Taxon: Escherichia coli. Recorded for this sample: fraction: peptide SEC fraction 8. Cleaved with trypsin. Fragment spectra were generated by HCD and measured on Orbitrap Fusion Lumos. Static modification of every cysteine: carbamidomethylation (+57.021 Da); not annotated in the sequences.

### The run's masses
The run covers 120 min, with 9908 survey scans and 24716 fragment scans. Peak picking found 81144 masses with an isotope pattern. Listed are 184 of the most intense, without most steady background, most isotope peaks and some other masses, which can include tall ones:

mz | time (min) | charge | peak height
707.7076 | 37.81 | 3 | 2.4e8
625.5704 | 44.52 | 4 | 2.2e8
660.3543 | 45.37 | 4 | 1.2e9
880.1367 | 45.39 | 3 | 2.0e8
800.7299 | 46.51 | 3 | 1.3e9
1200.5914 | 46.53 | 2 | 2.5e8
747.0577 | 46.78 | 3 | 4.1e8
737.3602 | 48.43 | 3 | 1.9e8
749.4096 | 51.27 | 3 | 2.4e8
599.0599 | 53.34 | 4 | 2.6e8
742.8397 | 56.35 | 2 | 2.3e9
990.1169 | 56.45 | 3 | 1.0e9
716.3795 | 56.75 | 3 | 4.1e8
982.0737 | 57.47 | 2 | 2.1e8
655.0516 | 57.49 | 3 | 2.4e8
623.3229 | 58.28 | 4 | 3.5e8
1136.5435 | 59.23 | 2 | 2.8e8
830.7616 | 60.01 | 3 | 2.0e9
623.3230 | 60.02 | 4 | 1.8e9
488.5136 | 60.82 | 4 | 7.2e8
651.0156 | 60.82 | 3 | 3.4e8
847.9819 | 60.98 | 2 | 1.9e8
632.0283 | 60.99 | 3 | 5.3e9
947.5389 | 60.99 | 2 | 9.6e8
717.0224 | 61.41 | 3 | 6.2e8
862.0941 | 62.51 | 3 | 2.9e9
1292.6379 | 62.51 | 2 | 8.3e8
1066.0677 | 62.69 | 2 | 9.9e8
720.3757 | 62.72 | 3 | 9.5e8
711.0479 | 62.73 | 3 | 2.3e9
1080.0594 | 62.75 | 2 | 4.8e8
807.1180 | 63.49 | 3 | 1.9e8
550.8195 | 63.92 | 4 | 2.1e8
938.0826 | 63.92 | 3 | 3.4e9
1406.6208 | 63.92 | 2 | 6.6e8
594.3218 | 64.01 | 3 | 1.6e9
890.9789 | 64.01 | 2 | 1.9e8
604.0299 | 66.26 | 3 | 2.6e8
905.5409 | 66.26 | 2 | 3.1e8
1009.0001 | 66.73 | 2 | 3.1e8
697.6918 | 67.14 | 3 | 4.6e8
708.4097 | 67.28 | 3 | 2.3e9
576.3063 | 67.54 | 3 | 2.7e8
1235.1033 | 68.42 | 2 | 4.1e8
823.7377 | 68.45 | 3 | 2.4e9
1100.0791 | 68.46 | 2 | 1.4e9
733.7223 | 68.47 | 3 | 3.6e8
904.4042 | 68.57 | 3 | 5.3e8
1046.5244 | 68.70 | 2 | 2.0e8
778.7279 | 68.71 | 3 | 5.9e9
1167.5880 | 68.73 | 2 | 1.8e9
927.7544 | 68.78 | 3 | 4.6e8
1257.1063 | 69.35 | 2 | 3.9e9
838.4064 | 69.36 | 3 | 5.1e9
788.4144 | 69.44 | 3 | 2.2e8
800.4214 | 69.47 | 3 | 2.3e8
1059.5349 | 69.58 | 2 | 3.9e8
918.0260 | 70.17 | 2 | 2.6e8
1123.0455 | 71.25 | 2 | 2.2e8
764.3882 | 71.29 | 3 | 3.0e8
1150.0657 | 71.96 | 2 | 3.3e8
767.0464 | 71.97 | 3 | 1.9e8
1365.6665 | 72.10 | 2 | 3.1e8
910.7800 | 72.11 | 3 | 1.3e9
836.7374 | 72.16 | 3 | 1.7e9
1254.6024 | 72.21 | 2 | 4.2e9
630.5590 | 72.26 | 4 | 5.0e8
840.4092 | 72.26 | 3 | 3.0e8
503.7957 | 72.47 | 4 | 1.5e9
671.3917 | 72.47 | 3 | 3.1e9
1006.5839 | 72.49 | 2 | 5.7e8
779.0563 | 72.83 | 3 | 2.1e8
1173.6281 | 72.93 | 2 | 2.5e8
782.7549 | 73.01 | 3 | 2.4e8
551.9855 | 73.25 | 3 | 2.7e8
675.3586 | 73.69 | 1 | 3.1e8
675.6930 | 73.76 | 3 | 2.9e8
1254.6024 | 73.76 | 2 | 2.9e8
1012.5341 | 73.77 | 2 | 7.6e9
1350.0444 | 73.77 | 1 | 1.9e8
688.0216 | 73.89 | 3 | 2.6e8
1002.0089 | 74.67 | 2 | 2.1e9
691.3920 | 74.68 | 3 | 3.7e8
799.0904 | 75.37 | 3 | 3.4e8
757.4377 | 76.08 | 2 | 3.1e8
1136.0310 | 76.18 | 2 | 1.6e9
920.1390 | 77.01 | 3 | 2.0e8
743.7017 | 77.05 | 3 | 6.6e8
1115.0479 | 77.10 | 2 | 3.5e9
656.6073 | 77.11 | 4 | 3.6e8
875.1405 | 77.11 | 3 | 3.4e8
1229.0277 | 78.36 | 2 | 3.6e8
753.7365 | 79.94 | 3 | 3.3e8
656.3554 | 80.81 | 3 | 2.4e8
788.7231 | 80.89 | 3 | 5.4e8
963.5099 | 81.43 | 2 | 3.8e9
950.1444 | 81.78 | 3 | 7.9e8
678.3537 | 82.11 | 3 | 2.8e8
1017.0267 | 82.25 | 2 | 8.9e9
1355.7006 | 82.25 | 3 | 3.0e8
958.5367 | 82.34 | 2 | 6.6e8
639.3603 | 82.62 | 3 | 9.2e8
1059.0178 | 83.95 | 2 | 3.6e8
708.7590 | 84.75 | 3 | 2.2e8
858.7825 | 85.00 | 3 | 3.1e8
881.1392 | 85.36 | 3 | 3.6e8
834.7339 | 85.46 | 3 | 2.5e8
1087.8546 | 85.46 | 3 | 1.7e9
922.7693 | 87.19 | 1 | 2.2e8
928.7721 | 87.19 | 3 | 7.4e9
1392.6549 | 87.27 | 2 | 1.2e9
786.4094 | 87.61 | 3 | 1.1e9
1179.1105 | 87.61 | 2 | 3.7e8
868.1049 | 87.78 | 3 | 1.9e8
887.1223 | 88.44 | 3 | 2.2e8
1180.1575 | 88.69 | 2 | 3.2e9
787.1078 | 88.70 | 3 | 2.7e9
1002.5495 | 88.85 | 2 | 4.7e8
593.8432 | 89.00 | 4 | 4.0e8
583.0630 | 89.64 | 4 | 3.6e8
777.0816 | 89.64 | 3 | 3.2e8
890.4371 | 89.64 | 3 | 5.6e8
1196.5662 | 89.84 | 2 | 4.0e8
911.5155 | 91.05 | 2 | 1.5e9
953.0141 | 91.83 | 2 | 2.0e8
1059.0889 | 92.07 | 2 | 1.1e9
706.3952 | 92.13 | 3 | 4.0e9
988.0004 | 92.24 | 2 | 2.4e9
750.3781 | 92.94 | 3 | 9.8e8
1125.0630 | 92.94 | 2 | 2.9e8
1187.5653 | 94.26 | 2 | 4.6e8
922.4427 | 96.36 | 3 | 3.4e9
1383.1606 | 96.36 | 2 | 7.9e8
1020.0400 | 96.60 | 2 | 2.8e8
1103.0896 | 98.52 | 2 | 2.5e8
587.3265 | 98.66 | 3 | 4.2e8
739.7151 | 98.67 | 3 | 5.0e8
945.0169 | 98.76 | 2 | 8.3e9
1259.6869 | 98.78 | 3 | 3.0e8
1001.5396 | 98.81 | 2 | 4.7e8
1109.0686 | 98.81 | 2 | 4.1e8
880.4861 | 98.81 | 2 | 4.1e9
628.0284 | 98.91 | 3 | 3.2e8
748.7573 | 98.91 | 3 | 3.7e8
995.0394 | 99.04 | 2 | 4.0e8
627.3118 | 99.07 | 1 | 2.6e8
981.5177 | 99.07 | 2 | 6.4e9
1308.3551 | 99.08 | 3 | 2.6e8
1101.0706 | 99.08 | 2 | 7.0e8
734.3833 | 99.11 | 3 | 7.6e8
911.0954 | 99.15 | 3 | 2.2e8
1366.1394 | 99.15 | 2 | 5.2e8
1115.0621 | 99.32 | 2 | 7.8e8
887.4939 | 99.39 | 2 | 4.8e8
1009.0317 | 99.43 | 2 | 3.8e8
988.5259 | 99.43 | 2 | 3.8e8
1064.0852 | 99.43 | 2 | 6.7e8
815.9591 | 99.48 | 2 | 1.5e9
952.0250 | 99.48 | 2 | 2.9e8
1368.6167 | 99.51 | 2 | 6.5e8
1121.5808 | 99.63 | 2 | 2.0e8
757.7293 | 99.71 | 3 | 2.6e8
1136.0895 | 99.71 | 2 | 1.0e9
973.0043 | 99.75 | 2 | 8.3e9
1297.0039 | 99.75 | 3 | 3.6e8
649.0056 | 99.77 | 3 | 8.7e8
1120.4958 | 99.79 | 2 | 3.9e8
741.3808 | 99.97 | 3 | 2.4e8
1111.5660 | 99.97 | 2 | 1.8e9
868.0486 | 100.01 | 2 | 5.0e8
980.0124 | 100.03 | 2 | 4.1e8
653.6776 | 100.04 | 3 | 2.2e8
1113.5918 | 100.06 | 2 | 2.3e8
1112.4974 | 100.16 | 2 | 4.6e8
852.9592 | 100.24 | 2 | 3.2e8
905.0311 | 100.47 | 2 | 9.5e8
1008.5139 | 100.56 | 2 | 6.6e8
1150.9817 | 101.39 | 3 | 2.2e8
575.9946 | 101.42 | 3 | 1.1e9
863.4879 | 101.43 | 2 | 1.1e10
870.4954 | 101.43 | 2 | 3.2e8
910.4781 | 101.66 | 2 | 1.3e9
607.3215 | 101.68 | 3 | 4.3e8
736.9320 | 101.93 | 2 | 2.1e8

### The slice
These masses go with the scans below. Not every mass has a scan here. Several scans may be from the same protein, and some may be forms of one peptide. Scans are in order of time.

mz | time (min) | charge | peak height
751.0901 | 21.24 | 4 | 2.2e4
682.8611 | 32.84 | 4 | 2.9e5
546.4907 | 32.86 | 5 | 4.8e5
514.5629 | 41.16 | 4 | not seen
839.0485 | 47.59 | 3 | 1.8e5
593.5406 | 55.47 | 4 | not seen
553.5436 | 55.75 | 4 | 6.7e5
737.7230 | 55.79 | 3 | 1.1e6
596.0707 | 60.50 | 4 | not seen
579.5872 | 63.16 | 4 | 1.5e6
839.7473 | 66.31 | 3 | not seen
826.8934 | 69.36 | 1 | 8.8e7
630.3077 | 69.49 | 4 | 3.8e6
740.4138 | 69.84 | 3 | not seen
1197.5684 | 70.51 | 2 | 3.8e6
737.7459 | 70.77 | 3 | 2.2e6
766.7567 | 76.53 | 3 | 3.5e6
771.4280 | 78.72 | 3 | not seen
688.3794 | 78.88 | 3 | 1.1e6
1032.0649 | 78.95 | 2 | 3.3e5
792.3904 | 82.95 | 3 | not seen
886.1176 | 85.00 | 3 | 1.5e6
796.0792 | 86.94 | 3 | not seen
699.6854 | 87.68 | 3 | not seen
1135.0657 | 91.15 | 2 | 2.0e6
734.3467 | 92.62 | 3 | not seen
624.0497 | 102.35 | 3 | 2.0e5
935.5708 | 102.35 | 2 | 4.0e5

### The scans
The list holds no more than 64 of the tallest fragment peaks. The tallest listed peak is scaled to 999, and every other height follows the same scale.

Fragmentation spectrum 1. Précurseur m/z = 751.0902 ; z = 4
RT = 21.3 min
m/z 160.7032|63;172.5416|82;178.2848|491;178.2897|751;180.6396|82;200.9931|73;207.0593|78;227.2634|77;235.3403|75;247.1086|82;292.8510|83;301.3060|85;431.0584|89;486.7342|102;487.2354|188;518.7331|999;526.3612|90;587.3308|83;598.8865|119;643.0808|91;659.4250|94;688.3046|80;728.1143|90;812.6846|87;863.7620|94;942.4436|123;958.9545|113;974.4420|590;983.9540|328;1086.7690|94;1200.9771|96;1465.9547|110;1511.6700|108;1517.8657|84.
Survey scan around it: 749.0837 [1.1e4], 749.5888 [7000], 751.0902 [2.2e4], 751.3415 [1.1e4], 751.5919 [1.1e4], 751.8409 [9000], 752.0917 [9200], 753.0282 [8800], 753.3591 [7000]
Candidates: unknown

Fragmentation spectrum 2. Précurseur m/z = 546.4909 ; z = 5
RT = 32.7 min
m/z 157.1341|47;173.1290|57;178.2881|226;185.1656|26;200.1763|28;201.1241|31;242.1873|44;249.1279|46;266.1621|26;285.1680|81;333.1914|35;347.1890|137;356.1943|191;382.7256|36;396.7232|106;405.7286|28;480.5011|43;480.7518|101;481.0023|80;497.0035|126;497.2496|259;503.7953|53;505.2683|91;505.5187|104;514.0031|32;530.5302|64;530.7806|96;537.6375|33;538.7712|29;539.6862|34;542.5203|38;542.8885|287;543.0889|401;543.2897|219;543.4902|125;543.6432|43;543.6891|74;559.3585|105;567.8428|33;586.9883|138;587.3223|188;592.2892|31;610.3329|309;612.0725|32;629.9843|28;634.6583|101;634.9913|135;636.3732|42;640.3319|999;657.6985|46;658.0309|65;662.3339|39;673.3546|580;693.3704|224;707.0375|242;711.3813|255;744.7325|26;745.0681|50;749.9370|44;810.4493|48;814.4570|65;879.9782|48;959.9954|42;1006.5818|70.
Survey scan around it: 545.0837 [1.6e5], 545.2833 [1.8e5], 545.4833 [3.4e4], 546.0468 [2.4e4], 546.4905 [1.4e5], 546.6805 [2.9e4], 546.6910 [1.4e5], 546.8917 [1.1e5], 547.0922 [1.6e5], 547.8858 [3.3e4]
Candidates:
#1 RQPDLTVCMEQVHKPHNVSAIIR [almost certain]
From: tRNA (guanosine(18)-2'-O)-methyltransferase (trmH, P0AGJ3)
Labelled peaks: {"internal TV-CO": 173.1290, "internal TV": 201.1241, "b4++": 249.1279, "internal HK": 266.1621, "b2": 285.1680, "b6-H2O++": 347.1890, "b6++": 356.1943, "b7-H2O++": 396.7232, "b7++": 405.7286, "b4": 497.2496, "y9++": 503.7953, "precursor-H2O^5": 542.8885, "precursor-NH3^5": 543.0889, "precursor-NH3^5 M+1": 543.2897, "precursor-NH3^5 M+2": 543.4902, "precursor-NH3^5 M+3": 543.6891, "y5": 559.3585, "y10++": 567.8428, "y15+++": 586.9883, "y15+++ M+1": 587.3223, "b5": 610.3329, "y11++": 636.3732, "y16+++": 640.3319, "y17+++": 673.3546, "b6-H2O": 693.3704, "y18+++": 707.0375, "b6": 711.3813, "y19+++": 744.7325, "y19+++ M+1": 745.0681, "y13++": 749.9370, "b7": 810.4493, "y14++": 814.4570, "y15++": 879.9782, "y16++": 959.9954, "y9": 1006.5818}

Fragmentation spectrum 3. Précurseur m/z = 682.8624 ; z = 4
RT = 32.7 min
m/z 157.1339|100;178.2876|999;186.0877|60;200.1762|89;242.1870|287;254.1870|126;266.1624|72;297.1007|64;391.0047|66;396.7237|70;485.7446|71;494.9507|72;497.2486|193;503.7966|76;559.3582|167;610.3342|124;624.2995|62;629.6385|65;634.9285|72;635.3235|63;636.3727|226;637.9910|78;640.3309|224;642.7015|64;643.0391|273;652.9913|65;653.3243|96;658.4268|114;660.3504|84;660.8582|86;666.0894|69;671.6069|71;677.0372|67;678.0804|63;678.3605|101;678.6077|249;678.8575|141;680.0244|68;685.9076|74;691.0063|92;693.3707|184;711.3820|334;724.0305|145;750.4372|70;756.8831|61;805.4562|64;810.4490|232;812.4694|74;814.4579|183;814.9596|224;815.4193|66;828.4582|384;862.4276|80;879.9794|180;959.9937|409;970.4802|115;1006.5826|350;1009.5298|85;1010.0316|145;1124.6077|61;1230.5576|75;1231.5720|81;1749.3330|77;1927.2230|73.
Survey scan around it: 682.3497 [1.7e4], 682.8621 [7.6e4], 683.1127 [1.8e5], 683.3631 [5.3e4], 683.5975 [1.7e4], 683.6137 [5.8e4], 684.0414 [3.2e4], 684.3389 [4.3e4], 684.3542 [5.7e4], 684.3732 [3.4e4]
The same neutral mass as scan 2, in a different charge state and at about the same time. Recurring here: that scan's y5, y9, y9++, y11++, y14++, y15++, y16++ and y16+++.
Candidates:
#1 RQPDLTVCMEQVHKPHNVSAIIR [almost certain]
From: tRNA (guanosine(18)-2'-O)-methyltransferase (trmH, P0AGJ3)
Labelled peaks: {"internal HK": 266.1624, "b7-H2O++": 396.7237, "b8++": 485.7446, "b4": 497.2486, "y9++": 503.7966, "y5": 559.3582, "b5": 610.3342, "y11++": 636.3727, "y16+++": 640.3309, "b16+++": 652.9913, "b16+++ M+1": 653.3243, "y6": 658.4268, "precursor-H2O++++": 678.3605, "precursor-NH3++++": 678.6077, "precursor-NH3++++ M+1": 678.8575, "y12++": 685.9076, "b17+++": 691.0063, "b6-H2O": 693.3707, "b6": 711.3820, "b18+++": 724.0305, "y14-H2O++": 805.4562, "b7": 810.4490, "y14++": 814.4579, "y14++ M+1": 814.9596, "y21+++": 815.4193, "y15++": 879.9794, "y16++": 959.9937, "b8": 970.4802, "y9": 1006.5826, "y17++": 1009.5298, "y17++ M+1": 1010.0316, "b10": 1230.5576}

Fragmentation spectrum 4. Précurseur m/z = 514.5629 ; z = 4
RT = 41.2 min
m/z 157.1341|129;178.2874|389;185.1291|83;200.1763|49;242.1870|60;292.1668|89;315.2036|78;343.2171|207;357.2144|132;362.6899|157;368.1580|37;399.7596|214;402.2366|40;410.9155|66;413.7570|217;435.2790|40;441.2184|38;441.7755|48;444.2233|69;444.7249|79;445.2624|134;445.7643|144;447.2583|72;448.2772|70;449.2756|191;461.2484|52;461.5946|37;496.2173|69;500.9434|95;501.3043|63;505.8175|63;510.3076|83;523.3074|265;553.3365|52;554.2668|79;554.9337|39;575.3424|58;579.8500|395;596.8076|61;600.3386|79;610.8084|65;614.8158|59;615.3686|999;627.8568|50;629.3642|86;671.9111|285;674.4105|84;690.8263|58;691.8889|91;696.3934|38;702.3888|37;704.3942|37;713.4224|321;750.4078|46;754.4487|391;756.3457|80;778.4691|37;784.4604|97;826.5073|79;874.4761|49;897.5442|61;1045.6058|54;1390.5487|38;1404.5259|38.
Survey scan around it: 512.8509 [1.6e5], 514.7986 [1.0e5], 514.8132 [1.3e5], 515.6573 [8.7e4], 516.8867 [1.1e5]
Candidates:
#1 KKVDELLALYKPGVVSPAK [almost certain]
From: DNA adenine methylase (dam, P0AEE9)
Labelled peaks: {"internal LA-CO": 157.1341, "internal LA": 185.1291, "internal YK": 292.1668, "y3": 315.2036, "b6++": 357.2144, "y4": 402.2366, "b7++": 413.7570, "y9++": 441.7755, "y13+++": 448.2772, "b8++": 449.2756, "y5": 501.3043, "b9++": 505.8175, "precursor-NH3++++": 510.3076, "y10++": 523.3074, "y11++": 579.8500, "b5": 600.3386, "y12++": 615.3686, "y13++": 671.9111, "b6-NH3": 696.3934, "b6": 713.4224, "y8": 754.4487, "y15-NH3++": 784.4604, "b7": 826.5073, "b8": 897.5442, "y10": 1045.6058}

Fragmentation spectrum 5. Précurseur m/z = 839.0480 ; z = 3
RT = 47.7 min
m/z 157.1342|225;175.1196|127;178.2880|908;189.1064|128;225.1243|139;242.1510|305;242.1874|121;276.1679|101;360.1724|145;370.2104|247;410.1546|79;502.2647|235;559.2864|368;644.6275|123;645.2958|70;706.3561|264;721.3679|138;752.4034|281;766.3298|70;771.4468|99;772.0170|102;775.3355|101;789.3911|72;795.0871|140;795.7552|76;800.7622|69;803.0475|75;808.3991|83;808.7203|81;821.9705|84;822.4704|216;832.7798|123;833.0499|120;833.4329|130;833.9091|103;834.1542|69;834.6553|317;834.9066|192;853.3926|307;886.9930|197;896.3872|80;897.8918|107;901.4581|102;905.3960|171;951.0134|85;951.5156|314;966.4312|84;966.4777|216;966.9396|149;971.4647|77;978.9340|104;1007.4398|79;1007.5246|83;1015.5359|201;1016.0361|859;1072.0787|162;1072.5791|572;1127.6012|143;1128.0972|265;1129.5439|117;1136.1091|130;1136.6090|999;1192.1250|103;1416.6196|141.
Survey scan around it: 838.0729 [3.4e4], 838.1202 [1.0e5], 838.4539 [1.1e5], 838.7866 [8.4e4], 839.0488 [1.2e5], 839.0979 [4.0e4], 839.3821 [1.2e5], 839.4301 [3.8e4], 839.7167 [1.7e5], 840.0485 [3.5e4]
Candidates:
#1 GTPAHSAVSYQDGDYLM[Oxidation]FGPETR [almost certain]
From: tRNA (cytidine(34)-2'-O)-methyltransferase (trmL, P0AGJ7)
Labelled peaks: {"y1": 175.1196, "y2": 276.1679, "y4": 502.2647, "y5": 559.2864, "y6": 706.3561, "b8": 721.3679, "b15-H2O++": 766.3298, "b15++": 775.3355, "y7-CH4SO": 789.3911, "b9": 808.3991, "precursor-H2O+++": 833.0499, "y7": 853.3926, "b17-H2O++": 896.3872, "y15++": 897.8918, "b17++": 905.3960, "y8": 966.4777, "b10": 971.4647, "b18++": 978.9340, "b19++": 1007.4398, "y9": 1129.5439, "y12": 1416.6196}

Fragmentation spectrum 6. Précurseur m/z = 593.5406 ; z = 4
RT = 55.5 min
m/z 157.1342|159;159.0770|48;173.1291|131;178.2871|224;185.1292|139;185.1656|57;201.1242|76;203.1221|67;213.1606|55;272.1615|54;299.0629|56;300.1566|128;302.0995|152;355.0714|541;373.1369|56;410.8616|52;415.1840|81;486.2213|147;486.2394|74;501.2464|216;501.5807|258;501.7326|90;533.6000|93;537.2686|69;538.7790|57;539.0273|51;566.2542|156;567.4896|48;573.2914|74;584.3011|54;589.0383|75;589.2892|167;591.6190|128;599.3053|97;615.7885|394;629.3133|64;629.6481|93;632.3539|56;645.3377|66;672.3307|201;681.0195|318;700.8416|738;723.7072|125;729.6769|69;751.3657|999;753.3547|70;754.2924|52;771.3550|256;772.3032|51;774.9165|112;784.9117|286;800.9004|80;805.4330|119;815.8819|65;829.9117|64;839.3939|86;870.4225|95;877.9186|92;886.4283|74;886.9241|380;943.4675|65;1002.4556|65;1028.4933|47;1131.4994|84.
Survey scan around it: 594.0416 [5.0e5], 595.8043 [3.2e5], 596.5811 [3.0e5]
Candidates:
#1 LADDALN[Deamidated]GVTGLVEYHEHFNR [highly likely]
From: Uncharacterized N-acetyltransferase YhbS (yhbS, P63419)
Labelled peaks: {"a2": 157.1342, "internal TG": 159.0770, "internal VT-CO": 173.1291, "b2": 185.1292, "internal LV-CO": 185.1656, "internal VT": 201.1242, "internal LV": 213.1606, "a3": 272.1615, "b3": 300.1566, "internal ADD": 302.0995, "internal ADDA": 373.1369, "y9+++": 410.8616, "b4": 415.1840, "b5": 486.2213, "y12+++": 501.2464, "y12+++ M+1": 501.5807, "y7++": 501.7326, "y8++": 566.2542, "y4": 573.2914, "precursor-H2O++++": 589.0383, "precursor-NH3++++": 589.2892, "y15+++": 591.6190, "b6": 599.3053, "y9++": 615.7885, "y16+++": 629.3133, "y16+++ M+1": 629.6481, "y10++": 672.3307, "y11++": 700.8416, "y19+++": 729.6769, "y12++": 751.3657, "y20+++": 753.3547, "b8": 771.3550, "y13++": 800.9004, "y6": 839.3939, "b9": 870.4225, "y15-H2O++": 877.9186, "y15++": 886.9241, "y16++": 943.4675, "y7": 1002.4556, "b11": 1028.4933, "y8": 1131.4994}

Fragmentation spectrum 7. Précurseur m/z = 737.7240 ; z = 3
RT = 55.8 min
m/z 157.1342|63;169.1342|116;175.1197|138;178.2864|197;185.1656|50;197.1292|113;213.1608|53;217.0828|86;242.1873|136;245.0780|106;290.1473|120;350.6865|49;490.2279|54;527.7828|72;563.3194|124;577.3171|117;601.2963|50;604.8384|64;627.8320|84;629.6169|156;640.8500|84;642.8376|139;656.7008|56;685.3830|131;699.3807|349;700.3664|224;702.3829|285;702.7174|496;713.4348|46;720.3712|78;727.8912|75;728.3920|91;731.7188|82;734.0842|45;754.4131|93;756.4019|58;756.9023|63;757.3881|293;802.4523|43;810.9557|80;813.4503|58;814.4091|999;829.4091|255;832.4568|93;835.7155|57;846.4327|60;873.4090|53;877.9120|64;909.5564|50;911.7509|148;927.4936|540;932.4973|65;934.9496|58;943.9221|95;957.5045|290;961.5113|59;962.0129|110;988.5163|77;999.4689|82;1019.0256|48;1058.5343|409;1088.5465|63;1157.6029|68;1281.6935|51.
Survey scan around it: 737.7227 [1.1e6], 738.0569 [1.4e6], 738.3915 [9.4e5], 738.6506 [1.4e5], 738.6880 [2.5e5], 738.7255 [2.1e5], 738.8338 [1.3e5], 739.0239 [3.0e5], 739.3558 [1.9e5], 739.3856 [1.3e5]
Candidates:
#1 DESIRLDKPVMLGGPLAEDR [almost certain]
From: UPF0301 protein YqgE (yqgE, Q8XCW1)
Labelled peaks: {"internal PV-CO": 169.1342, "y1": 175.1197, "internal PV": 197.1292, "a2": 217.0828, "b2": 245.0780, "y2": 290.1473, "y6++": 350.6865, "y4": 490.2279, "b9++": 527.7828, "b10++": 577.3171, "b5": 601.2963, "y12++": 627.8320, "b11++": 642.8376, "b12++": 699.3807, "y6": 700.3664, "b13++": 727.8912, "b13++ M+1": 728.3920, "precursor-H2O+++": 731.7188, "b14++": 756.4019, "b14++ M+1": 756.9023, "y7": 757.3881, "y8": 814.4091, "b7": 829.4091, "y9": 927.4936, "b8": 957.5045, "b18++": 961.5113, "b18++ M+1": 962.0129, "b19++": 1019.0256, "y10": 1058.5343, "y11": 1157.6029}

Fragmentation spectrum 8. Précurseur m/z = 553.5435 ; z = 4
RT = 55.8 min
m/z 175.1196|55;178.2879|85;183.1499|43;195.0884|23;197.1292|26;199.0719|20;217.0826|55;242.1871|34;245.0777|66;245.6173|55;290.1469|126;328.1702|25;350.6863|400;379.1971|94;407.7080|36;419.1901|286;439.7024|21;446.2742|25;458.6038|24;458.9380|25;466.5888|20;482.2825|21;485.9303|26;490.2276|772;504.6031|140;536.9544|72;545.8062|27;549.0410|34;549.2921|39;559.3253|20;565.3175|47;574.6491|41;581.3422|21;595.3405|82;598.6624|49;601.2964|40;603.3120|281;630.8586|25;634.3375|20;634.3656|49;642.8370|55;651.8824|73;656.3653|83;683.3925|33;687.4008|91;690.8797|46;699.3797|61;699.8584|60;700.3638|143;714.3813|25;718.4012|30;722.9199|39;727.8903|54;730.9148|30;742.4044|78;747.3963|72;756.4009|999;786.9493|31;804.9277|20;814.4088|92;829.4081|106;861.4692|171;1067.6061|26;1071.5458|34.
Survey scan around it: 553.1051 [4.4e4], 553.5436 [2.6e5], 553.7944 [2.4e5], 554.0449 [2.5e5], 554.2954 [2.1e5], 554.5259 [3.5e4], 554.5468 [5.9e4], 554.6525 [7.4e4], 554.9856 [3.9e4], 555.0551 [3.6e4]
The same neutral mass as scan 7, in a different charge state and at about the same time. The peaks in common include that scan's b13++, b14++, y1, y2, y4, y6, y6++ and y8.
Candidates:
#1 DESIRLDKPVMLGGPLAEDR [almost certain]
From: UPF0301 protein YqgE (yqgE, Q8XCW1)
Labelled peaks: {"y1": 175.1196, "internal PV": 197.1292, "a2": 217.0826, "b2": 245.0777, "y4++": 245.6173, "y2": 290.1469, "internal PVM": 328.1702, "y6++": 350.6863, "y7++": 379.1971, "y8++": 407.7080, "y3": 419.1901, "b12+++": 466.5888, "y4": 490.2276, "b14+++": 504.6031, "b15+++": 536.9544, "precursor-H2O++++": 549.0410, "precursor-NH3++++": 549.2921, "b16+++": 574.6491, "b5": 601.2964, "y5": 603.3120, "b11++": 642.8370, "y18+++": 656.3653, "b12++": 699.3797, "y6": 700.3638, "b6": 714.3813, "b13++": 727.8903, "b14-H2O++": 747.3963, "b14++": 756.4009, "b15++": 804.9277, "y8": 814.4088, "b7": 829.4081, "b16++": 861.4692}

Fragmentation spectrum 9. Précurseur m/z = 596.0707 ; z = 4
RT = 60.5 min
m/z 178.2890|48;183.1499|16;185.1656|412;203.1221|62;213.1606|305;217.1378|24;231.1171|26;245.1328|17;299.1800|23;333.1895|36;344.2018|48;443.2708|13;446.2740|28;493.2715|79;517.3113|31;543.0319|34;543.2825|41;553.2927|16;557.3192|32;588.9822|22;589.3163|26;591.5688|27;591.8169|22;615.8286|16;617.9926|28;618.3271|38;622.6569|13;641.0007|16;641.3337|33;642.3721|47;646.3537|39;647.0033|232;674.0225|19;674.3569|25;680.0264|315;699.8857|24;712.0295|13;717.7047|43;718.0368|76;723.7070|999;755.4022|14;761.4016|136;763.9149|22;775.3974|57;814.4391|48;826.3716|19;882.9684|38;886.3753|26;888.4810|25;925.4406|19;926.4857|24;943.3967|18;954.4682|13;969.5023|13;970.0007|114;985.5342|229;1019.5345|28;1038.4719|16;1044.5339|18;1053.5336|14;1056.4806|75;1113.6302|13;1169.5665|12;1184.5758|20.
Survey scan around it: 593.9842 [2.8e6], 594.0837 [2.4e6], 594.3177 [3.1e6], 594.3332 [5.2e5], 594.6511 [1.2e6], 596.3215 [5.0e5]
Candidates:
#1 VLMVSSHTQDGLKPLEEALTGR [almost certain]
From: Small ribosomal subunit biogenesis GTPase RsgA (rsgA, P39286)
Labelled peaks: {"a2": 185.1656, "internal MV-CO": 203.1221, "b2": 213.1606, "internal LM-CO": 217.1378, "internal MV": 231.1171, "internal LM": 245.1328, "y3": 333.1895, "b3": 344.2018, "b4": 443.2708, "y4": 446.2740, "y9++": 493.2715, "y5": 517.3113, "y20++++": 543.0319, "y20++++ M+1": 543.2825, "y10++": 557.3192, "y16+++": 588.9822, "y16+++ M+1": 589.3163, "precursor-H2O++++": 591.5688, "precursor-NH3++++": 591.8169, "y17+++": 617.9926, "y17+++ M+1": 618.3271, "y12++": 642.3721, "y6": 646.3537, "y18+++": 647.0033, "y19+++": 680.0264, "y13++": 699.8857, "y20+++": 723.7070, "y14-NH3++": 755.4022, "y21+++": 761.4016, "y14++": 763.9149, "y7": 775.3974, "y15++": 814.4391, "y16++": 882.9684, "y8": 888.4810, "y17++": 926.4857, "y18++": 970.0007, "y9": 985.5342, "y19++": 1019.5345, "y10": 1113.6302}

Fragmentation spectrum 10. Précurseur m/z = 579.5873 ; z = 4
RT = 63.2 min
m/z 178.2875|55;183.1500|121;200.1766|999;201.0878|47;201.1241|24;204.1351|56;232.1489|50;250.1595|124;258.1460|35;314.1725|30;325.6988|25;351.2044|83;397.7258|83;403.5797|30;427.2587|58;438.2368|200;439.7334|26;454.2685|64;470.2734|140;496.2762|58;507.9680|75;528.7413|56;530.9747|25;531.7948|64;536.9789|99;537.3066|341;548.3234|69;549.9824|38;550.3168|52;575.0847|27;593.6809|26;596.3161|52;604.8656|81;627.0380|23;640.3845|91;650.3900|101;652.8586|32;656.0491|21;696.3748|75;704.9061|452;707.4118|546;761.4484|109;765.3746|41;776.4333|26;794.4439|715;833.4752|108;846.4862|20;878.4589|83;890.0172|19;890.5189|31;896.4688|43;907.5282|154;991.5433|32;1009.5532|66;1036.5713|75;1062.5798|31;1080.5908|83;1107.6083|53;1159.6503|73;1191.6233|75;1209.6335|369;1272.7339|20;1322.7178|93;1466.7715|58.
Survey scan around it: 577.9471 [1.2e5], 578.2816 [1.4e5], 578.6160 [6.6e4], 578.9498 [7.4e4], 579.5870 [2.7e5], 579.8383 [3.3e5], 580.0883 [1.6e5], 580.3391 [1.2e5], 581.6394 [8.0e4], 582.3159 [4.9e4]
Candidates: no peptide assigned

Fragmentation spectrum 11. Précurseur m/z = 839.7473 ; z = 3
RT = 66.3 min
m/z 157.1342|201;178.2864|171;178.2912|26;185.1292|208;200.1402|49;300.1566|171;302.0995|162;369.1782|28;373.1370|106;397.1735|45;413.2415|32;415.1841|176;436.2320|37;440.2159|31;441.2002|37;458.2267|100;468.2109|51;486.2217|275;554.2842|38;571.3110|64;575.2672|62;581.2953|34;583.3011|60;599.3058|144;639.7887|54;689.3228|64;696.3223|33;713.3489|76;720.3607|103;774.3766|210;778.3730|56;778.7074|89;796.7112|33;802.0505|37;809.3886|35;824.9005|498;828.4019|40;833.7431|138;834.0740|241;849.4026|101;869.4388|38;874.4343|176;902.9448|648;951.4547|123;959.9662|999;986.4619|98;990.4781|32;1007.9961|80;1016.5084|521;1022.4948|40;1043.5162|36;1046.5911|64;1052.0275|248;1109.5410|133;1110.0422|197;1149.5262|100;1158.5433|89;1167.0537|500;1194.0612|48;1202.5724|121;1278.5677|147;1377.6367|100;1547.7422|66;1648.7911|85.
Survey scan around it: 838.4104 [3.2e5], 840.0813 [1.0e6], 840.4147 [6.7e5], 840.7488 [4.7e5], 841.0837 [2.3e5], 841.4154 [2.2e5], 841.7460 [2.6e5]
Against scan 6, this peptide measures about 146.09 Da heavier. Recurring here: that scan's b2, b3, b4, b5 and b6. Moved by the same mass, divided by the ion's charge: that scan's y15++ to 959.9662 (y16++ here), y16++ to 1016.5084 (y17++ here), y19+++ to 778.3730 (y20+++ here), y20+++ to 802.0505 (y21+++ here).
Candidates:
#1 LADDALNGVTGLVEYHEHFNRF [almost certain]
From: Uncharacterized N-acetyltransferase YhbS (yhbS, P63419)
Labelled peaks: {"a2": 157.1342, "b2": 185.1292, "b3": 300.1566, "internal ADD": 302.0995, "internal ADDA": 373.1370, "b4-H2O": 397.1735, "b4": 415.1841, "y3": 436.2320, "a5": 458.2267, "b5-H2O": 468.2109, "b5": 486.2217, "a6": 571.3110, "y8++": 575.2672, "b6-H2O": 581.2953, "y4": 583.3011, "b6": 599.3058, "y9++": 639.7887, "y10++": 689.3228, "b7-NH3": 696.3223, "b7": 713.3489, "y5": 720.3607, "y12++": 774.3766, "y20+++": 778.3730, "y20+++ M+1": 778.7074, "y21+++": 802.0505, "y13++": 824.9005, "precursor-H2O+++": 833.7431, "precursor-NH3+++": 834.0740, "y6": 849.4026, "b9": 869.4388, "y14++": 874.4343, "y15++": 902.9448, "y16-NH3++": 951.4547, "y16++": 959.9662, "y7": 986.4619, "y17-NH3++": 1007.9961, "y17++": 1016.5084, "y18-NH3++": 1043.5162, "y18++": 1052.0275, "y19++": 1109.5410, "y19++ M+1": 1110.0422, "y8": 1149.5262, "y20-NH3++": 1158.5433, "y20++": 1167.0537, "y21-NH3++": 1194.0612, "y21++": 1202.5724, "y9": 1278.5677, "y10": 1377.6367, "y12": 1547.7422, "y13": 1648.7911}

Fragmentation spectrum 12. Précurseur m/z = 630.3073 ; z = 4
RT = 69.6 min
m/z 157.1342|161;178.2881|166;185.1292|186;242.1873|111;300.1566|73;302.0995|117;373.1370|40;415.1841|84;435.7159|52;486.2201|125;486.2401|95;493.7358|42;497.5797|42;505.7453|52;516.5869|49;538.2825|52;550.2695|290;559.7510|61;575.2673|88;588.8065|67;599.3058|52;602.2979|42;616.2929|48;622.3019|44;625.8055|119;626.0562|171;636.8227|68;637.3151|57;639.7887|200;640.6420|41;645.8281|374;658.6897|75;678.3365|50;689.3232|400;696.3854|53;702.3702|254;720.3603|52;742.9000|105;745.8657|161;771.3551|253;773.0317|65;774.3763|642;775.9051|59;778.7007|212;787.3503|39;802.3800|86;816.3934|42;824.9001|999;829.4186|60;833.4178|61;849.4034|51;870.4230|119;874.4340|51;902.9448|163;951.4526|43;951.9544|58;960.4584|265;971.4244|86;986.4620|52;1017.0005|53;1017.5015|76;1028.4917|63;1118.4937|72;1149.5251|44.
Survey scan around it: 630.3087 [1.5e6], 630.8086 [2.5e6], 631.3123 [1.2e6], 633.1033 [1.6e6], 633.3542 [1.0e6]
Compared with scan 11, this peptide measures about 0.98 Da heavier. The peaks in common include scan 11's y8, y8++, y9++, y10++, y12++, y13++, y14++ and y15++. Shifted by that mass, divided by the ion's charge: that scan's b9 to 870.4230, y16++ to 960.4584, y17++ to 1017.0005, y20+++ to 778.7007, y21+++ to 802.3800.
Candidates:
#1 LADDALN[Deamidated]GVTGLVEYHEHFNRF [almost certain]
From: Uncharacterized N-acetyltransferase YhbS (yhbS, P63419)
Labelled peaks: {"a2": 157.1342, "b2": 185.1292, "b3": 300.1566, "internal ADD": 302.0995, "internal ADDA": 373.1370, "b4": 415.1841, "b5": 486.2201, "y7++": 493.7358, "y11+++": 497.5797, "y12+++": 516.5869, "y13+++": 550.2695, "y8++": 575.2673, "b6": 599.3058, "y15+++": 602.2979, "precursor-H2O++++": 625.8055, "precursor-NH3++++": 626.0562, "y9++": 639.7887, "y16+++": 640.6420, "y17+++": 678.3365, "y10++": 689.3232, "y5": 720.3603, "y11++": 745.8657, "b8": 771.3551, "y12++": 774.3763, "y20+++": 778.7007, "y21+++": 802.3800, "y13-NH3++": 816.3934, "y13++": 824.9001, "y6": 849.4034, "b9": 870.4230, "y14++": 874.4340, "y15++": 902.9448, "y16-H2O++": 951.4526, "y16-NH3++": 951.9544, "y16++": 960.4584, "y7": 986.4620, "y17++": 1017.0005, "y17++ M+1": 1017.5015, "b11": 1028.4917, "y8": 1149.5251}

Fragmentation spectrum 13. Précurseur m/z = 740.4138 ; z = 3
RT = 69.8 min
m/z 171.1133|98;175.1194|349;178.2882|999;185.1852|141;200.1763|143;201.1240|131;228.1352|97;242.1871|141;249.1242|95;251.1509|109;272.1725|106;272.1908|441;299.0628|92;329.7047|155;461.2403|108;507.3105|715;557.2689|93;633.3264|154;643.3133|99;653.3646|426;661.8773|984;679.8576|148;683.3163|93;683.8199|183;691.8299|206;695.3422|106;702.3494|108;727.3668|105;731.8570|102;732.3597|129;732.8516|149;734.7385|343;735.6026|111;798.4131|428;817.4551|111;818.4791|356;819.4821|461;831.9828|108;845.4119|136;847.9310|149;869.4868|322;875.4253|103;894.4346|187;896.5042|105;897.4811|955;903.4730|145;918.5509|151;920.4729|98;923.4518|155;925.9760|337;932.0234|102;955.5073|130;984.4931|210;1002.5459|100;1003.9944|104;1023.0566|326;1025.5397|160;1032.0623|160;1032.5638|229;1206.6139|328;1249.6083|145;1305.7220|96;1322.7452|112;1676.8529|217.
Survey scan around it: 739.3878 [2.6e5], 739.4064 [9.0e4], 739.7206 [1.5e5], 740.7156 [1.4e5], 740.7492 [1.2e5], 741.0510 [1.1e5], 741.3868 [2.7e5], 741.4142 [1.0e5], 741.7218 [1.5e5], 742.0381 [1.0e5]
Candidates:
#1 RAEAEALGVPPDLIEDVLRR [almost certain]
From: T-protein (tyrA, P07023)
Labelled peaks: {"internal LG": 171.1133, "y1": 175.1194, "y4++": 272.1908, "y5++": 329.7047, "y8++": 507.3105, "b5": 557.2689, "y11-NH3++": 653.3646, "y11++": 661.8773, "precursor-NH3+++": 734.7385, "b8": 798.4131, "y15++": 831.9828, "a9": 869.4868, "y16++": 896.5042, "b9": 897.4811, "y17++": 932.0234, "b19++": 1023.0566, "y19++": 1032.0623, "y19++ M+1": 1032.5638, "b12": 1206.6139, "y11-NH3": 1305.7220, "y11": 1322.7452, "b16": 1676.8529}

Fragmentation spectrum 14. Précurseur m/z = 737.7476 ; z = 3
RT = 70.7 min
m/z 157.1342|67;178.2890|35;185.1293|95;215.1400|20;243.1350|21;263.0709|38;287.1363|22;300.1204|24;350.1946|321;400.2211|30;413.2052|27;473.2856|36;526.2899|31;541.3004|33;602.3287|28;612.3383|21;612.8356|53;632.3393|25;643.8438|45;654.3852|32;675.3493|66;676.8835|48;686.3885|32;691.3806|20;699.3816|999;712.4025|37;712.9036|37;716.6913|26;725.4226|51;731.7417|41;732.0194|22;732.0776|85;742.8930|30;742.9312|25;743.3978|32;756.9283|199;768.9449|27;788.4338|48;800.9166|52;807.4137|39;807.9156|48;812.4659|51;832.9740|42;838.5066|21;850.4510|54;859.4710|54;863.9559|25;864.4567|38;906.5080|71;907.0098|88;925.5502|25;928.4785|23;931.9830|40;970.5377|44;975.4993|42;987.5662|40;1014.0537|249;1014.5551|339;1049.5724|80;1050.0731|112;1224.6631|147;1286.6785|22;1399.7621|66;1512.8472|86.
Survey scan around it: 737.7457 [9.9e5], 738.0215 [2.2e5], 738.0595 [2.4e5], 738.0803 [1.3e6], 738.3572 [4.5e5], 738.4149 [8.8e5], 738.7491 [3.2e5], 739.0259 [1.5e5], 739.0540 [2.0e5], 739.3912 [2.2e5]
Candidates:
#1 IASGAFQIAKPSDLIPELQGR [almost certain]
From: ATP-dependent protease ATPase subunit HslU (hslU, P0A6H6)
Labelled peaks: {"a2": 157.1342, "b2": 185.1293, "internal EL-CO": 215.1400, "internal EL": 243.1350, "internal ASGA": 287.1363, "internal PSD": 300.1204, "y6++": 350.1946, "b5": 400.2211, "internal PSDL": 413.2052, "y4": 473.2856, "internal PSDLI": 526.2899, "y5": 602.3287, "y11++": 612.8356, "b13++": 643.8438, "b7": 675.3493, "y12++": 676.8835, "b14-H2O++": 691.3806, "y6": 699.3816, "y13++": 712.4025, "y13++ M+1": 712.9036, "precursor-H2O+++": 731.7417, "precursor-NH3+++": 732.0776, "b15++": 756.9283, "y14++": 768.9449, "b8": 788.4338, "y7": 812.4659, "y15++": 832.9740, "b9": 859.4710, "y16++": 906.5080, "y16++ M+1": 907.0098, "y8": 925.5502, "y18++": 970.5377, "b10": 987.5662, "y19++": 1014.0537, "y19++ M+1": 1014.5551, "y20++": 1049.5724, "y20++ M+1": 1050.0731, "y11": 1224.6631, "b13": 1286.6785, "b14": 1399.7621, "b15": 1512.8472}

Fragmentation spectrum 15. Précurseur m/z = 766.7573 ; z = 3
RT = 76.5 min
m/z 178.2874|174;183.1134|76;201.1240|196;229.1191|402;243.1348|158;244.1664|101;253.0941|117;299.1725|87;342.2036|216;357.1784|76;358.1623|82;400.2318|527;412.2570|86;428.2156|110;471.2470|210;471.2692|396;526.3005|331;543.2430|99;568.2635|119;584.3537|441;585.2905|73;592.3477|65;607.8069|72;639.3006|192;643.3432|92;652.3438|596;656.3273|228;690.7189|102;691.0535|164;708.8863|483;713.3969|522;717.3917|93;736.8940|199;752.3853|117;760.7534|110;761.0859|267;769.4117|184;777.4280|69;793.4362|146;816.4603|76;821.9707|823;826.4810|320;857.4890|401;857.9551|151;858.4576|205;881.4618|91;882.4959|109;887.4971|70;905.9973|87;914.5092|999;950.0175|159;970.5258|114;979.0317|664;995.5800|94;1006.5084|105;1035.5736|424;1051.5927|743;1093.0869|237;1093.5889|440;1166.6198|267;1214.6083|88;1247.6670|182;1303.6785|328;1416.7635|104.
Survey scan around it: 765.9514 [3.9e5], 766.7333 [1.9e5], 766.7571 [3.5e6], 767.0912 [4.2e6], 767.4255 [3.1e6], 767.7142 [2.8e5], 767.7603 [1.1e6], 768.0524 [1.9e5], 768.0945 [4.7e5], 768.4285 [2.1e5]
Candidates:
#1 LDLENAILIHDPQLELAPQR [almost certain]
From: CDP-diacylglycerol--serine O-phosphatidyltransferase PssA (pssA, P23830)
Labelled peaks: {"a2": 201.1240, "b2": 229.1191, "internal LE": 243.1348, "internal HD": 253.0941, "internal NAI": 299.1725, "b3": 342.2036, "internal LEN": 357.1784, "internal DLE": 358.1623, "y3": 400.2318, "internal NAIL": 412.2570, "internal LENA": 428.2156, "b4": 471.2470, "y4": 471.2692, "y9++": 526.3005, "b5-NH3": 568.2635, "y5": 584.3537, "b5": 585.2905, "b6-NH3": 639.3006, "y11-H2O++": 643.3432, "y11++": 652.3438, "b6": 656.3273, "y18+++": 690.7189, "y18+++ M+1": 691.0535, "y12++": 708.8863, "y6": 713.3969, "b13++": 736.8940, "b7-NH3": 752.3853, "precursor-H2O+++": 760.7534, "precursor-NH3+++": 761.0859, "b7": 769.4117, "b14++": 793.4362, "y14++": 821.9707, "y7": 826.4810, "y15++": 857.4890, "b15++": 857.9551, "b15++ M+1": 858.4576, "b8": 882.4959, "b17++": 950.0175, "y17-NH3++": 970.5258, "y17++": 979.0317, "b9": 995.5800, "y18++": 1035.5736, "y9": 1051.5927, "y19++": 1093.0869, "y19++ M+1": 1093.5889, "y10": 1166.6198, "b11": 1247.6670, "y11": 1303.6785, "y12": 1416.7635}

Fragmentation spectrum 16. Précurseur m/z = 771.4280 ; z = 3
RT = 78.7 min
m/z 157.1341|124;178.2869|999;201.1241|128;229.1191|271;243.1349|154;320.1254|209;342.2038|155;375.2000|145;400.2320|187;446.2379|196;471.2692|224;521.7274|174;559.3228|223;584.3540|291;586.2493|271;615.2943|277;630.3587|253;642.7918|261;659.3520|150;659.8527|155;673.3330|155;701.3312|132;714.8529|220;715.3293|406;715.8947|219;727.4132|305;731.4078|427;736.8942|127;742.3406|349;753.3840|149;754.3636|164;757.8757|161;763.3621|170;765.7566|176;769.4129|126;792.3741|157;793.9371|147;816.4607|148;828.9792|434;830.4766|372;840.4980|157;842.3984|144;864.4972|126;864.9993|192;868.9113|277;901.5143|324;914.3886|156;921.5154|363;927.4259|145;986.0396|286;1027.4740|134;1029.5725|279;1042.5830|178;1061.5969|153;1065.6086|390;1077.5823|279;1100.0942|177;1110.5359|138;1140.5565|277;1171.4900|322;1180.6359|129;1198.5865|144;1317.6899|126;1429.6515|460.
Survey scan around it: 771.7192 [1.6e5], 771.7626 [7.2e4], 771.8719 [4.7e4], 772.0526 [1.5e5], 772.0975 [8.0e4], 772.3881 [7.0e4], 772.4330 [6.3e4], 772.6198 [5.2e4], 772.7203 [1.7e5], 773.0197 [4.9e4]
Relative to scan 15, the neutral mass is about 14.01 Da heavier. The peaks in common include that scan's b2, b3, b7, b13++, y3, y4 and y5. Shifted by that mass: scan 15's y6 to 727.4132, y7 to 840.4980, y9 to 1065.6086, y10 to 1180.6359, y11 to 1317.6899.
Candidates:
#1 LDLENAILIHDPQLE[Methyl]LAPQR [highly likely]
From: CDP-diacylglycerol--serine O-phosphatidyltransferase PssA (pssA, P23830)
Labelled peaks: {"a2": 201.1241, "b2": 229.1191, "b3": 342.2038, "y3": 400.2320, "y4": 471.2692, "y5": 584.3540, "y11++": 659.3520, "y11++ M+1": 659.8527, "y12++": 715.8947, "y6": 727.4132, "b13++": 736.8942, "precursor-NH3+++": 765.7566, "b7": 769.4129, "y14++": 828.9792, "y7": 840.4980, "y15++": 864.4972, "y15++ M+1": 864.9993, "b16++": 921.5154, "y17++": 986.0396, "y18++": 1042.5830, "y9": 1065.6086, "y19++": 1100.0942, "y10": 1180.6359, "y11": 1317.6899}

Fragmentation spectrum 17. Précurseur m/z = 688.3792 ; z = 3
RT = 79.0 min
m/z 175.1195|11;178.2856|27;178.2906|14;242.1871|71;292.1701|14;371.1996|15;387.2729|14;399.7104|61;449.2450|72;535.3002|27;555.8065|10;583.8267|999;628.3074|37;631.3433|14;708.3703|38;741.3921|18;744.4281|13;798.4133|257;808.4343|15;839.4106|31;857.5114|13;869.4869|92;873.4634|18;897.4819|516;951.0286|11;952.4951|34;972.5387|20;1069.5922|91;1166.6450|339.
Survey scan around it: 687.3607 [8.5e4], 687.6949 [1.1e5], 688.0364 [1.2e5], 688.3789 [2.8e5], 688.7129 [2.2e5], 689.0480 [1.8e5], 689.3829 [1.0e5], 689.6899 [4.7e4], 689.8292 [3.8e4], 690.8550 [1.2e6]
Against scan 13, the neutral mass is about 156.10 Da lighter. Recurring here: scan 13's b8, b9 and y1. Moved by the same mass, divided by the ion's charge: scan 13's y11 to 1166.6450 (y10 here), y11++ to 583.8267 (y10++ here).
Candidates:
#1 RAEAEALGVPPDLIEDVLR [almost certain]
From: T-protein (tyrA, P07023)
Labelled peaks: {"y1": 175.1195, "b7++": 371.1996, "y3": 387.2729, "b8++": 399.7104, "b9++": 449.2450, "y9++": 535.3002, "y10++": 583.8267, "b6": 628.3074, "y5": 631.3433, "b7": 741.3921, "y6": 744.4281, "b8": 798.4133, "y7": 857.5114, "a9": 869.4869, "b9": 897.4819, "y8": 972.5387, "y9": 1069.5922, "y10": 1166.6450}

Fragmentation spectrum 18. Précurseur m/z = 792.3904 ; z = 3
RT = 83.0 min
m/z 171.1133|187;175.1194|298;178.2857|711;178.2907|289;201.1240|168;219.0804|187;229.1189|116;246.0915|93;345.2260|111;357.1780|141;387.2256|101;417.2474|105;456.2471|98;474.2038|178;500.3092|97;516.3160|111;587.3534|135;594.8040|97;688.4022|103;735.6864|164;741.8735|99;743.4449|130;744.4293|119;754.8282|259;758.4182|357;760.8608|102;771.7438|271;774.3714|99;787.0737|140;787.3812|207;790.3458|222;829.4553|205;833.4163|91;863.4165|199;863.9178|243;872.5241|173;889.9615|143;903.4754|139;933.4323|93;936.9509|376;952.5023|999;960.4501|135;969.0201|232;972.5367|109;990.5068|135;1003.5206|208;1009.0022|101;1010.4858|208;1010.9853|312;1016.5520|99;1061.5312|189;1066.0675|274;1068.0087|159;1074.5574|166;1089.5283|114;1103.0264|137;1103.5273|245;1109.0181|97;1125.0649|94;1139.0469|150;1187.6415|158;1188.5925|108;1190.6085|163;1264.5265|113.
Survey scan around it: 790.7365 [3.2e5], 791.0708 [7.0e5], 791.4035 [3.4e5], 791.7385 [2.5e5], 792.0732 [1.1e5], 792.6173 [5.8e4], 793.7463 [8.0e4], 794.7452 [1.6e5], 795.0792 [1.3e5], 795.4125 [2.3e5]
Candidates:
#1 VAANFFDQVENEWHLEAISR [highly likely]
From: Guanosine-5'-triphosphate,3'-diphosphate pyrophosphatase (gppA, Q8XAT5)
Labelled peaks: {"b2": 171.1133, "y1": 175.1194, "y6": 688.4022, "y18+++": 735.6864, "y12++": 741.8735, "y14++": 863.4165, "y14++ M+1": 863.9178, "y15++": 936.9509, "y16++": 1010.4858, "y16++ M+1": 1010.9853, "y18++": 1103.0264, "b10-H2O": 1103.5273}

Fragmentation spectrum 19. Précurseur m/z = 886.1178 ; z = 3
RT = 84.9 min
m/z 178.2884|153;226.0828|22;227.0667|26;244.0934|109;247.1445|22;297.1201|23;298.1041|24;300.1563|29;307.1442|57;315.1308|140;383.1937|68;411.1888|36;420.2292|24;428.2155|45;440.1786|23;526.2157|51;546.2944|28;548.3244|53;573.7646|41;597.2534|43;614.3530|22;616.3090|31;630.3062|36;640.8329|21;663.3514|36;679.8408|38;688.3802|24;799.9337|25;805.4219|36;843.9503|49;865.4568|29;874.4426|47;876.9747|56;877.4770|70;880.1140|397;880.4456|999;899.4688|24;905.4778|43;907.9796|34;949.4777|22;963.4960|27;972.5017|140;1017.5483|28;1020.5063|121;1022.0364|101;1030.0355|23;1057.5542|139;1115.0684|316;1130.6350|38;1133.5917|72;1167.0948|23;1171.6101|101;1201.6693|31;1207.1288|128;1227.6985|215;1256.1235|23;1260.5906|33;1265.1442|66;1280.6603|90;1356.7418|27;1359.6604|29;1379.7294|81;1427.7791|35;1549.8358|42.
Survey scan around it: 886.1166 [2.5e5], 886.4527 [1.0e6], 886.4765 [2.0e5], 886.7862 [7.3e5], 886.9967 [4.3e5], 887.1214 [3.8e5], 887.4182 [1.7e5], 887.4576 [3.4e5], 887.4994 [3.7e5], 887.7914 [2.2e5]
Candidates:
#1 QDAIDAVEQHGIVFIDEIDKICK [almost certain]
From: ATP-dependent protease ATPase subunit HslU (hslU, P0A6H6)
Labelled peaks: {"b2-H2O": 226.0828, "b2-NH3": 227.0667, "b2": 244.0934, "internal VF": 247.1445, "b3-H2O": 297.1201, "b3-NH3": 298.1041, "internal DAI": 300.1563, "y2": 307.1442, "b3": 315.1308, "b4-NH3": 411.1888, "y3": 420.2292, "b4": 428.2155, "b5-NH3": 526.2157, "y4": 548.3244, "b11-H2O++": 573.7646, "b6-NH3": 597.2534, "b12-H2O++": 630.3062, "y10++": 640.8329, "y5": 663.3514, "b13-H2O++": 679.8408, "y14++": 843.9503, "precursor-H2O+++": 880.1140, "precursor-NH3+++": 880.4456, "y15-NH3++": 899.4688, "y7": 905.4778, "y15++": 907.9796, "y16-H2O++": 963.4960, "y16++": 972.5017, "y8": 1020.5063, "y17++": 1022.0364, "y18++": 1057.5542, "y19++": 1115.0684, "y9": 1133.5917, "b21-NH3++": 1167.0948, "y20++": 1171.6101, "y21++": 1207.1288, "y22-NH3++": 1256.1235, "b12-NH3": 1260.5906, "y10": 1280.6603, "b13-NH3": 1359.6604, "y11": 1379.7294, "y13": 1549.8358}

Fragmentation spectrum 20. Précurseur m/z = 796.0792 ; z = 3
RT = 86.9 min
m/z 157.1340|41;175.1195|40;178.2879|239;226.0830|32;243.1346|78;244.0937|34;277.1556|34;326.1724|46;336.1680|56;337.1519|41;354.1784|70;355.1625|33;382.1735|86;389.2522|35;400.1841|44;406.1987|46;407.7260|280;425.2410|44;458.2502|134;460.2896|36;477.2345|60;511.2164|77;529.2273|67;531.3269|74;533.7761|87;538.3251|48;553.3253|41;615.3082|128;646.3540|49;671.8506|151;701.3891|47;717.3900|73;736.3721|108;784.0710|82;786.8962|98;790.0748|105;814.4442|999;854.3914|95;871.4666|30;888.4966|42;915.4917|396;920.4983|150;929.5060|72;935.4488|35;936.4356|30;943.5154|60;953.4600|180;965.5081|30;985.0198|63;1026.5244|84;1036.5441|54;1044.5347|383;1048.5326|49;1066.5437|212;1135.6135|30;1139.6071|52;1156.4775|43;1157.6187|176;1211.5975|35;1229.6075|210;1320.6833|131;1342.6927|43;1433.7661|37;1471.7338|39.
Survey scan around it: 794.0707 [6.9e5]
Candidates:
#1 ENGVEPEVVLYLETPADAATLR [almost certain]
From: Uncharacterized protein YfgD (yfgD, P76569)
Labelled peaks: {"y1": 175.1195, "b2-H2O": 226.0830, "internal LE": 243.1346, "b2": 244.0937, "internal LY": 277.1556, "internal VEP": 326.1724, "internal PADA": 355.1625, "b4-H2O": 382.1735, "y3": 389.2522, "b4": 400.1841, "internal YLE": 406.1987, "y8++": 407.7260, "internal PEVV": 425.2410, "y9++": 458.2502, "y4": 460.2896, "b5-H2O": 511.2164, "b5": 529.2273, "y5": 531.3269, "internal PEVVL": 538.3251, "y6": 646.3540, "internal PEVVLY": 701.3891, "y7": 717.3900, "precursor-H2O+++": 790.0748, "y8": 814.4442, "b8": 854.3914, "y9": 915.4917, "y17-H2O++": 920.4983, "y17++": 929.5060, "b9-H2O": 935.4488, "b9-NH3": 936.4356, "b9": 953.4600, "y18-H2O++": 985.0198, "y10-H2O": 1026.5244, "y10": 1044.5347, "b10-H2O": 1048.5326, "b10": 1066.5437, "y11-H2O": 1139.6071, "y11": 1157.6187, "b11-H2O": 1211.5975, "b11": 1229.6075, "y12": 1320.6833, "b12": 1342.6927, "y13": 1433.7661, "b13": 1471.7338}

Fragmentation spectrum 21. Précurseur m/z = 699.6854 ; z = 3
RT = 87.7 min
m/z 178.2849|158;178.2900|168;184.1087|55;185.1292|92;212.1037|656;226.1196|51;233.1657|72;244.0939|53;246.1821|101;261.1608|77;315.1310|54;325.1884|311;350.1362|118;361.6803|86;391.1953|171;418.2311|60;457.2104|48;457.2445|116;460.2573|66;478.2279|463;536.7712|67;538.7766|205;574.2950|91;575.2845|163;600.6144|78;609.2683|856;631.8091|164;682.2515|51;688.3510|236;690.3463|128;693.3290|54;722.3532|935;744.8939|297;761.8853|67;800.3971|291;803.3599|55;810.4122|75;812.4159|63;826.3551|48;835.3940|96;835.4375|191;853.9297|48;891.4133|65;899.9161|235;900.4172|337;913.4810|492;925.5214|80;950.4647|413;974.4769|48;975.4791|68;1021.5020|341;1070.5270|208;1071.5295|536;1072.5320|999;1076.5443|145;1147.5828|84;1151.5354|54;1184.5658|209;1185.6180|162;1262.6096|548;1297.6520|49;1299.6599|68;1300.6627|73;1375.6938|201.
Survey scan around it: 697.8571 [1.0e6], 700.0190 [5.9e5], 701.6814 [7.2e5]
Candidates:
#1 LFAQDPQLYADIIMSSER [almost certain]
From: T-protein (tyrA, P07023)
Labelled peaks: {"internal PQ": 226.1196, "a2": 233.1657, "internal QD": 244.0939, "b2": 261.1608, "internal AQD": 315.1310, "internal YAD": 350.1362, "y6++": 361.6803, "y3": 391.1953, "b4": 460.2573, "y4": 478.2279, "b5": 575.2845, "y5": 609.2683, "y6": 722.3532, "y13++": 761.8853, "b7": 800.3971, "y7": 835.4375, "b8": 913.4810, "y8": 950.4647, "y9": 1021.5020, "b9": 1076.5443, "b10": 1147.5828, "y10": 1184.5658, "b11": 1262.6096, "y11": 1297.6520, "b12": 1375.6938}

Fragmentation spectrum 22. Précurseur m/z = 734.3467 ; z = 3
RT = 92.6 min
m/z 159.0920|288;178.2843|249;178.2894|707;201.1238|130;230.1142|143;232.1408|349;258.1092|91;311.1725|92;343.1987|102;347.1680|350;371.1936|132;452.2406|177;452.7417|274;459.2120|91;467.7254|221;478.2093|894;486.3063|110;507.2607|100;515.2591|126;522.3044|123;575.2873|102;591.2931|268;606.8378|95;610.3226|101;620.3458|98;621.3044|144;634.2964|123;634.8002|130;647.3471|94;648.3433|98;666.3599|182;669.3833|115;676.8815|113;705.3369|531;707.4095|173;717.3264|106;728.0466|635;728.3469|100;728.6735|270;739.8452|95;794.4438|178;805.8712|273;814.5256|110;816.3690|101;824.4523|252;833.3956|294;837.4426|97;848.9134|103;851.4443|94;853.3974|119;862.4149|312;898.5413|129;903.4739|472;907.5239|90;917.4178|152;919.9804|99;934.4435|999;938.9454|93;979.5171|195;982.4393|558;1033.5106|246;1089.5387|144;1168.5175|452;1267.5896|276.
Candidates:
#1 KMSDIMFEWVTQNIMN[Deamidated]GR [almost certain]
From: CDP-diacylglycerol--serine O-phosphatidyltransferase PssA (pssA, P23830)
Labelled peaks: {"W immonium": 159.0920, "internal VT": 201.1238, "internal TQ": 230.1142, "y2": 232.1408, "y8-NH3++": 459.2120, "y8++": 467.7254, "y4": 478.2093, "internal WVTQ": 515.2591, "b5": 575.2873, "y5": 591.2931, "b10++": 634.2964, "b10++ M+1": 634.8002, "y6": 705.3369, "precursor-H2O+++": 728.3469, "precursor-NH3+++": 728.6735, "b12-H2O++": 739.8452, "b13++": 805.8712, "y7-NH3": 816.3690, "y7": 833.3956, "b7": 853.3974, "b14++": 862.4149, "y8-NH3": 917.4178, "y8": 934.4435, "b8": 982.4393, "y9": 1033.5106, "b9": 1168.5175, "b10": 1267.5896}

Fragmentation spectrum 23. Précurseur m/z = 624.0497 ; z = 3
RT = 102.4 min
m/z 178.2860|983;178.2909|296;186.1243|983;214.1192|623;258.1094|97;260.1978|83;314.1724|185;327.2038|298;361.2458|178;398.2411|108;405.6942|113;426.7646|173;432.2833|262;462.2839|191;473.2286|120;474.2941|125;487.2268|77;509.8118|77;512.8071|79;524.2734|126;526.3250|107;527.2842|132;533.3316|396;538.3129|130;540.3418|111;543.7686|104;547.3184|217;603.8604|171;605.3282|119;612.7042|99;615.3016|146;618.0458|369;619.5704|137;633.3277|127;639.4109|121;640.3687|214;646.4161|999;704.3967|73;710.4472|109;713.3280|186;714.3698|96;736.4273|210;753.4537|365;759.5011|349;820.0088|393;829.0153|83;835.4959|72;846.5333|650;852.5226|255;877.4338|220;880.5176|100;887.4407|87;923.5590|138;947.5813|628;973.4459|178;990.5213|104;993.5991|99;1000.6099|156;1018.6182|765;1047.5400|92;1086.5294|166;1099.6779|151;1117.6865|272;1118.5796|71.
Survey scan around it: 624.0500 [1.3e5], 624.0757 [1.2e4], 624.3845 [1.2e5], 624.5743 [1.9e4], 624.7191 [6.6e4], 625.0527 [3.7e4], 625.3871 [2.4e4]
Candidates:
#1 NVLAELLVATSLLTATLK [almost certain]
From: 33 kDa chaperonin (hslO, P0A6Y7)
Labelled peaks: {"a2": 186.1243, "b2": 214.1192, "y2": 260.1978, "internal LAE": 314.1724, "b3": 327.2038, "y3": 361.2458, "b4": 398.2411, "y4": 432.2833, "y9++": 474.2941, "y10++": 509.8118, "b5": 527.2842, "y5": 533.3316, "precursor-H2O+++": 618.0458, "b6": 640.3687, "y6": 646.4161, "b7-NH3": 736.4273, "b7": 753.4537, "y7": 759.5011, "y16-H2O++": 820.0088, "y16++": 829.0153, "b8-NH3": 835.4959, "y8": 846.5333, "b8": 852.5226, "b9": 923.5590, "y9": 947.5813, "y10-H2O": 1000.6099, "y10": 1018.6182, "y11-H2O": 1099.6779, "y11": 1117.6865}

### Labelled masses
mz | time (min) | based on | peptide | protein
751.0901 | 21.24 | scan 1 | not assigned | -
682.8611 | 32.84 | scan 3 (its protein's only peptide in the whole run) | RQPDLTVCMEQVHKPHNVSAIIR | trmH (rests on one peptide)
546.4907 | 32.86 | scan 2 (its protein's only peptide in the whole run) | RQPDLTVCMEQVHKPHNVSAIIR | trmH (rests on one peptide)
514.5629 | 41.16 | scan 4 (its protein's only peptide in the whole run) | KKVDELLALYKPGVVSPAK | dam (rests on one peptide)
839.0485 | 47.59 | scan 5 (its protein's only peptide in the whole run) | GTPAHSAVSYQDGDYLM[Oxidation]FGPETR | trmL (rests on one peptide)
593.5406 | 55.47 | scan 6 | LADDALN[Deamidated]GVTGLVEYHEHFNR | yhbS
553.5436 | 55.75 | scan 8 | DESIRLDKPVMLGGPLAEDR | yqgE
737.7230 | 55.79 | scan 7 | DESIRLDKPVMLGGPLAEDR | yqgE
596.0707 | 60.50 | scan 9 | VLMVSSHTQDGLKPLEEALTGR | rsgA
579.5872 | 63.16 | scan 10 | not assigned | -
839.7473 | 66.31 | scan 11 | LADDALNGVTGLVEYHEHFNRF | yhbS
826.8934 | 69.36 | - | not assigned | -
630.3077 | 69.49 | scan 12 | LADDALN[Deamidated]GVTGLVEYHEHFNRF | yhbS
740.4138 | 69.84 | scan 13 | RAEAEALGVPPDLIEDVLRR | tyrA
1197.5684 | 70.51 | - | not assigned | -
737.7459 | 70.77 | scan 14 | IASGAFQIAKPSDLIPELQGR | hslU
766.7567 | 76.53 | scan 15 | LDLENAILIHDPQLELAPQR | pssA
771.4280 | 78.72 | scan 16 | LDLENAILIHDPQLE[Methyl]LAPQR | pssA
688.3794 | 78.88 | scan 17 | RAEAEALGVPPDLIEDVLR | tyrA
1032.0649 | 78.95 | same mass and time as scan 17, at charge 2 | RAEAEALGVPPDLIEDVLR | tyrA
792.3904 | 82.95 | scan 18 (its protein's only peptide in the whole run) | VAANFFDQVENEWHLEAISR | gppA (rests on one peptide)
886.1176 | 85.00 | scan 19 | QDAIDAVEQHGIVFIDEIDKICK | hslU
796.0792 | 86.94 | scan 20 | ENGVEPEVVLYLETPADAATLR | yfgD
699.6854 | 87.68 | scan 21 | LFAQDPQLYADIIMSSER | tyrA
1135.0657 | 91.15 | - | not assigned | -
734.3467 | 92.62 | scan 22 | KMSDIMFEWVTQNIMN[Deamidated]GR | pssA
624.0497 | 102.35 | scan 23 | NVLAELLVATSLLTATLK | hslO
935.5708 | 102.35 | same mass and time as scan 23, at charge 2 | NVLAELLVATSLLTATLK | hslO

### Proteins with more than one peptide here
- Scans 6, 11 and 12: 2 peptides of Uncharacterized N-acetyltransferase YhbS (yhbS, P63419). These scans cover residues 146-167 of its 167 residues.
- Scans 13, 17 and 21: 3 peptides of T-protein (tyrA, P07023). These scans cover residues 58-77 and 295-312 of its 373 residues.
- Scans 14 and 19: 2 peptides of ATP-dependent protease ATPase subunit HslU (hslU, P0A6H6). These scans cover residues 241-263 and 305-325 of its 443 residues.
- Scans 15, 16 and 22: 2 peptides of CDP-diacylglycerol--serine O-phosphatidyltransferase PssA (pssA, P23830). These scans cover residues 178-195 and 382-401 of its 451 residues.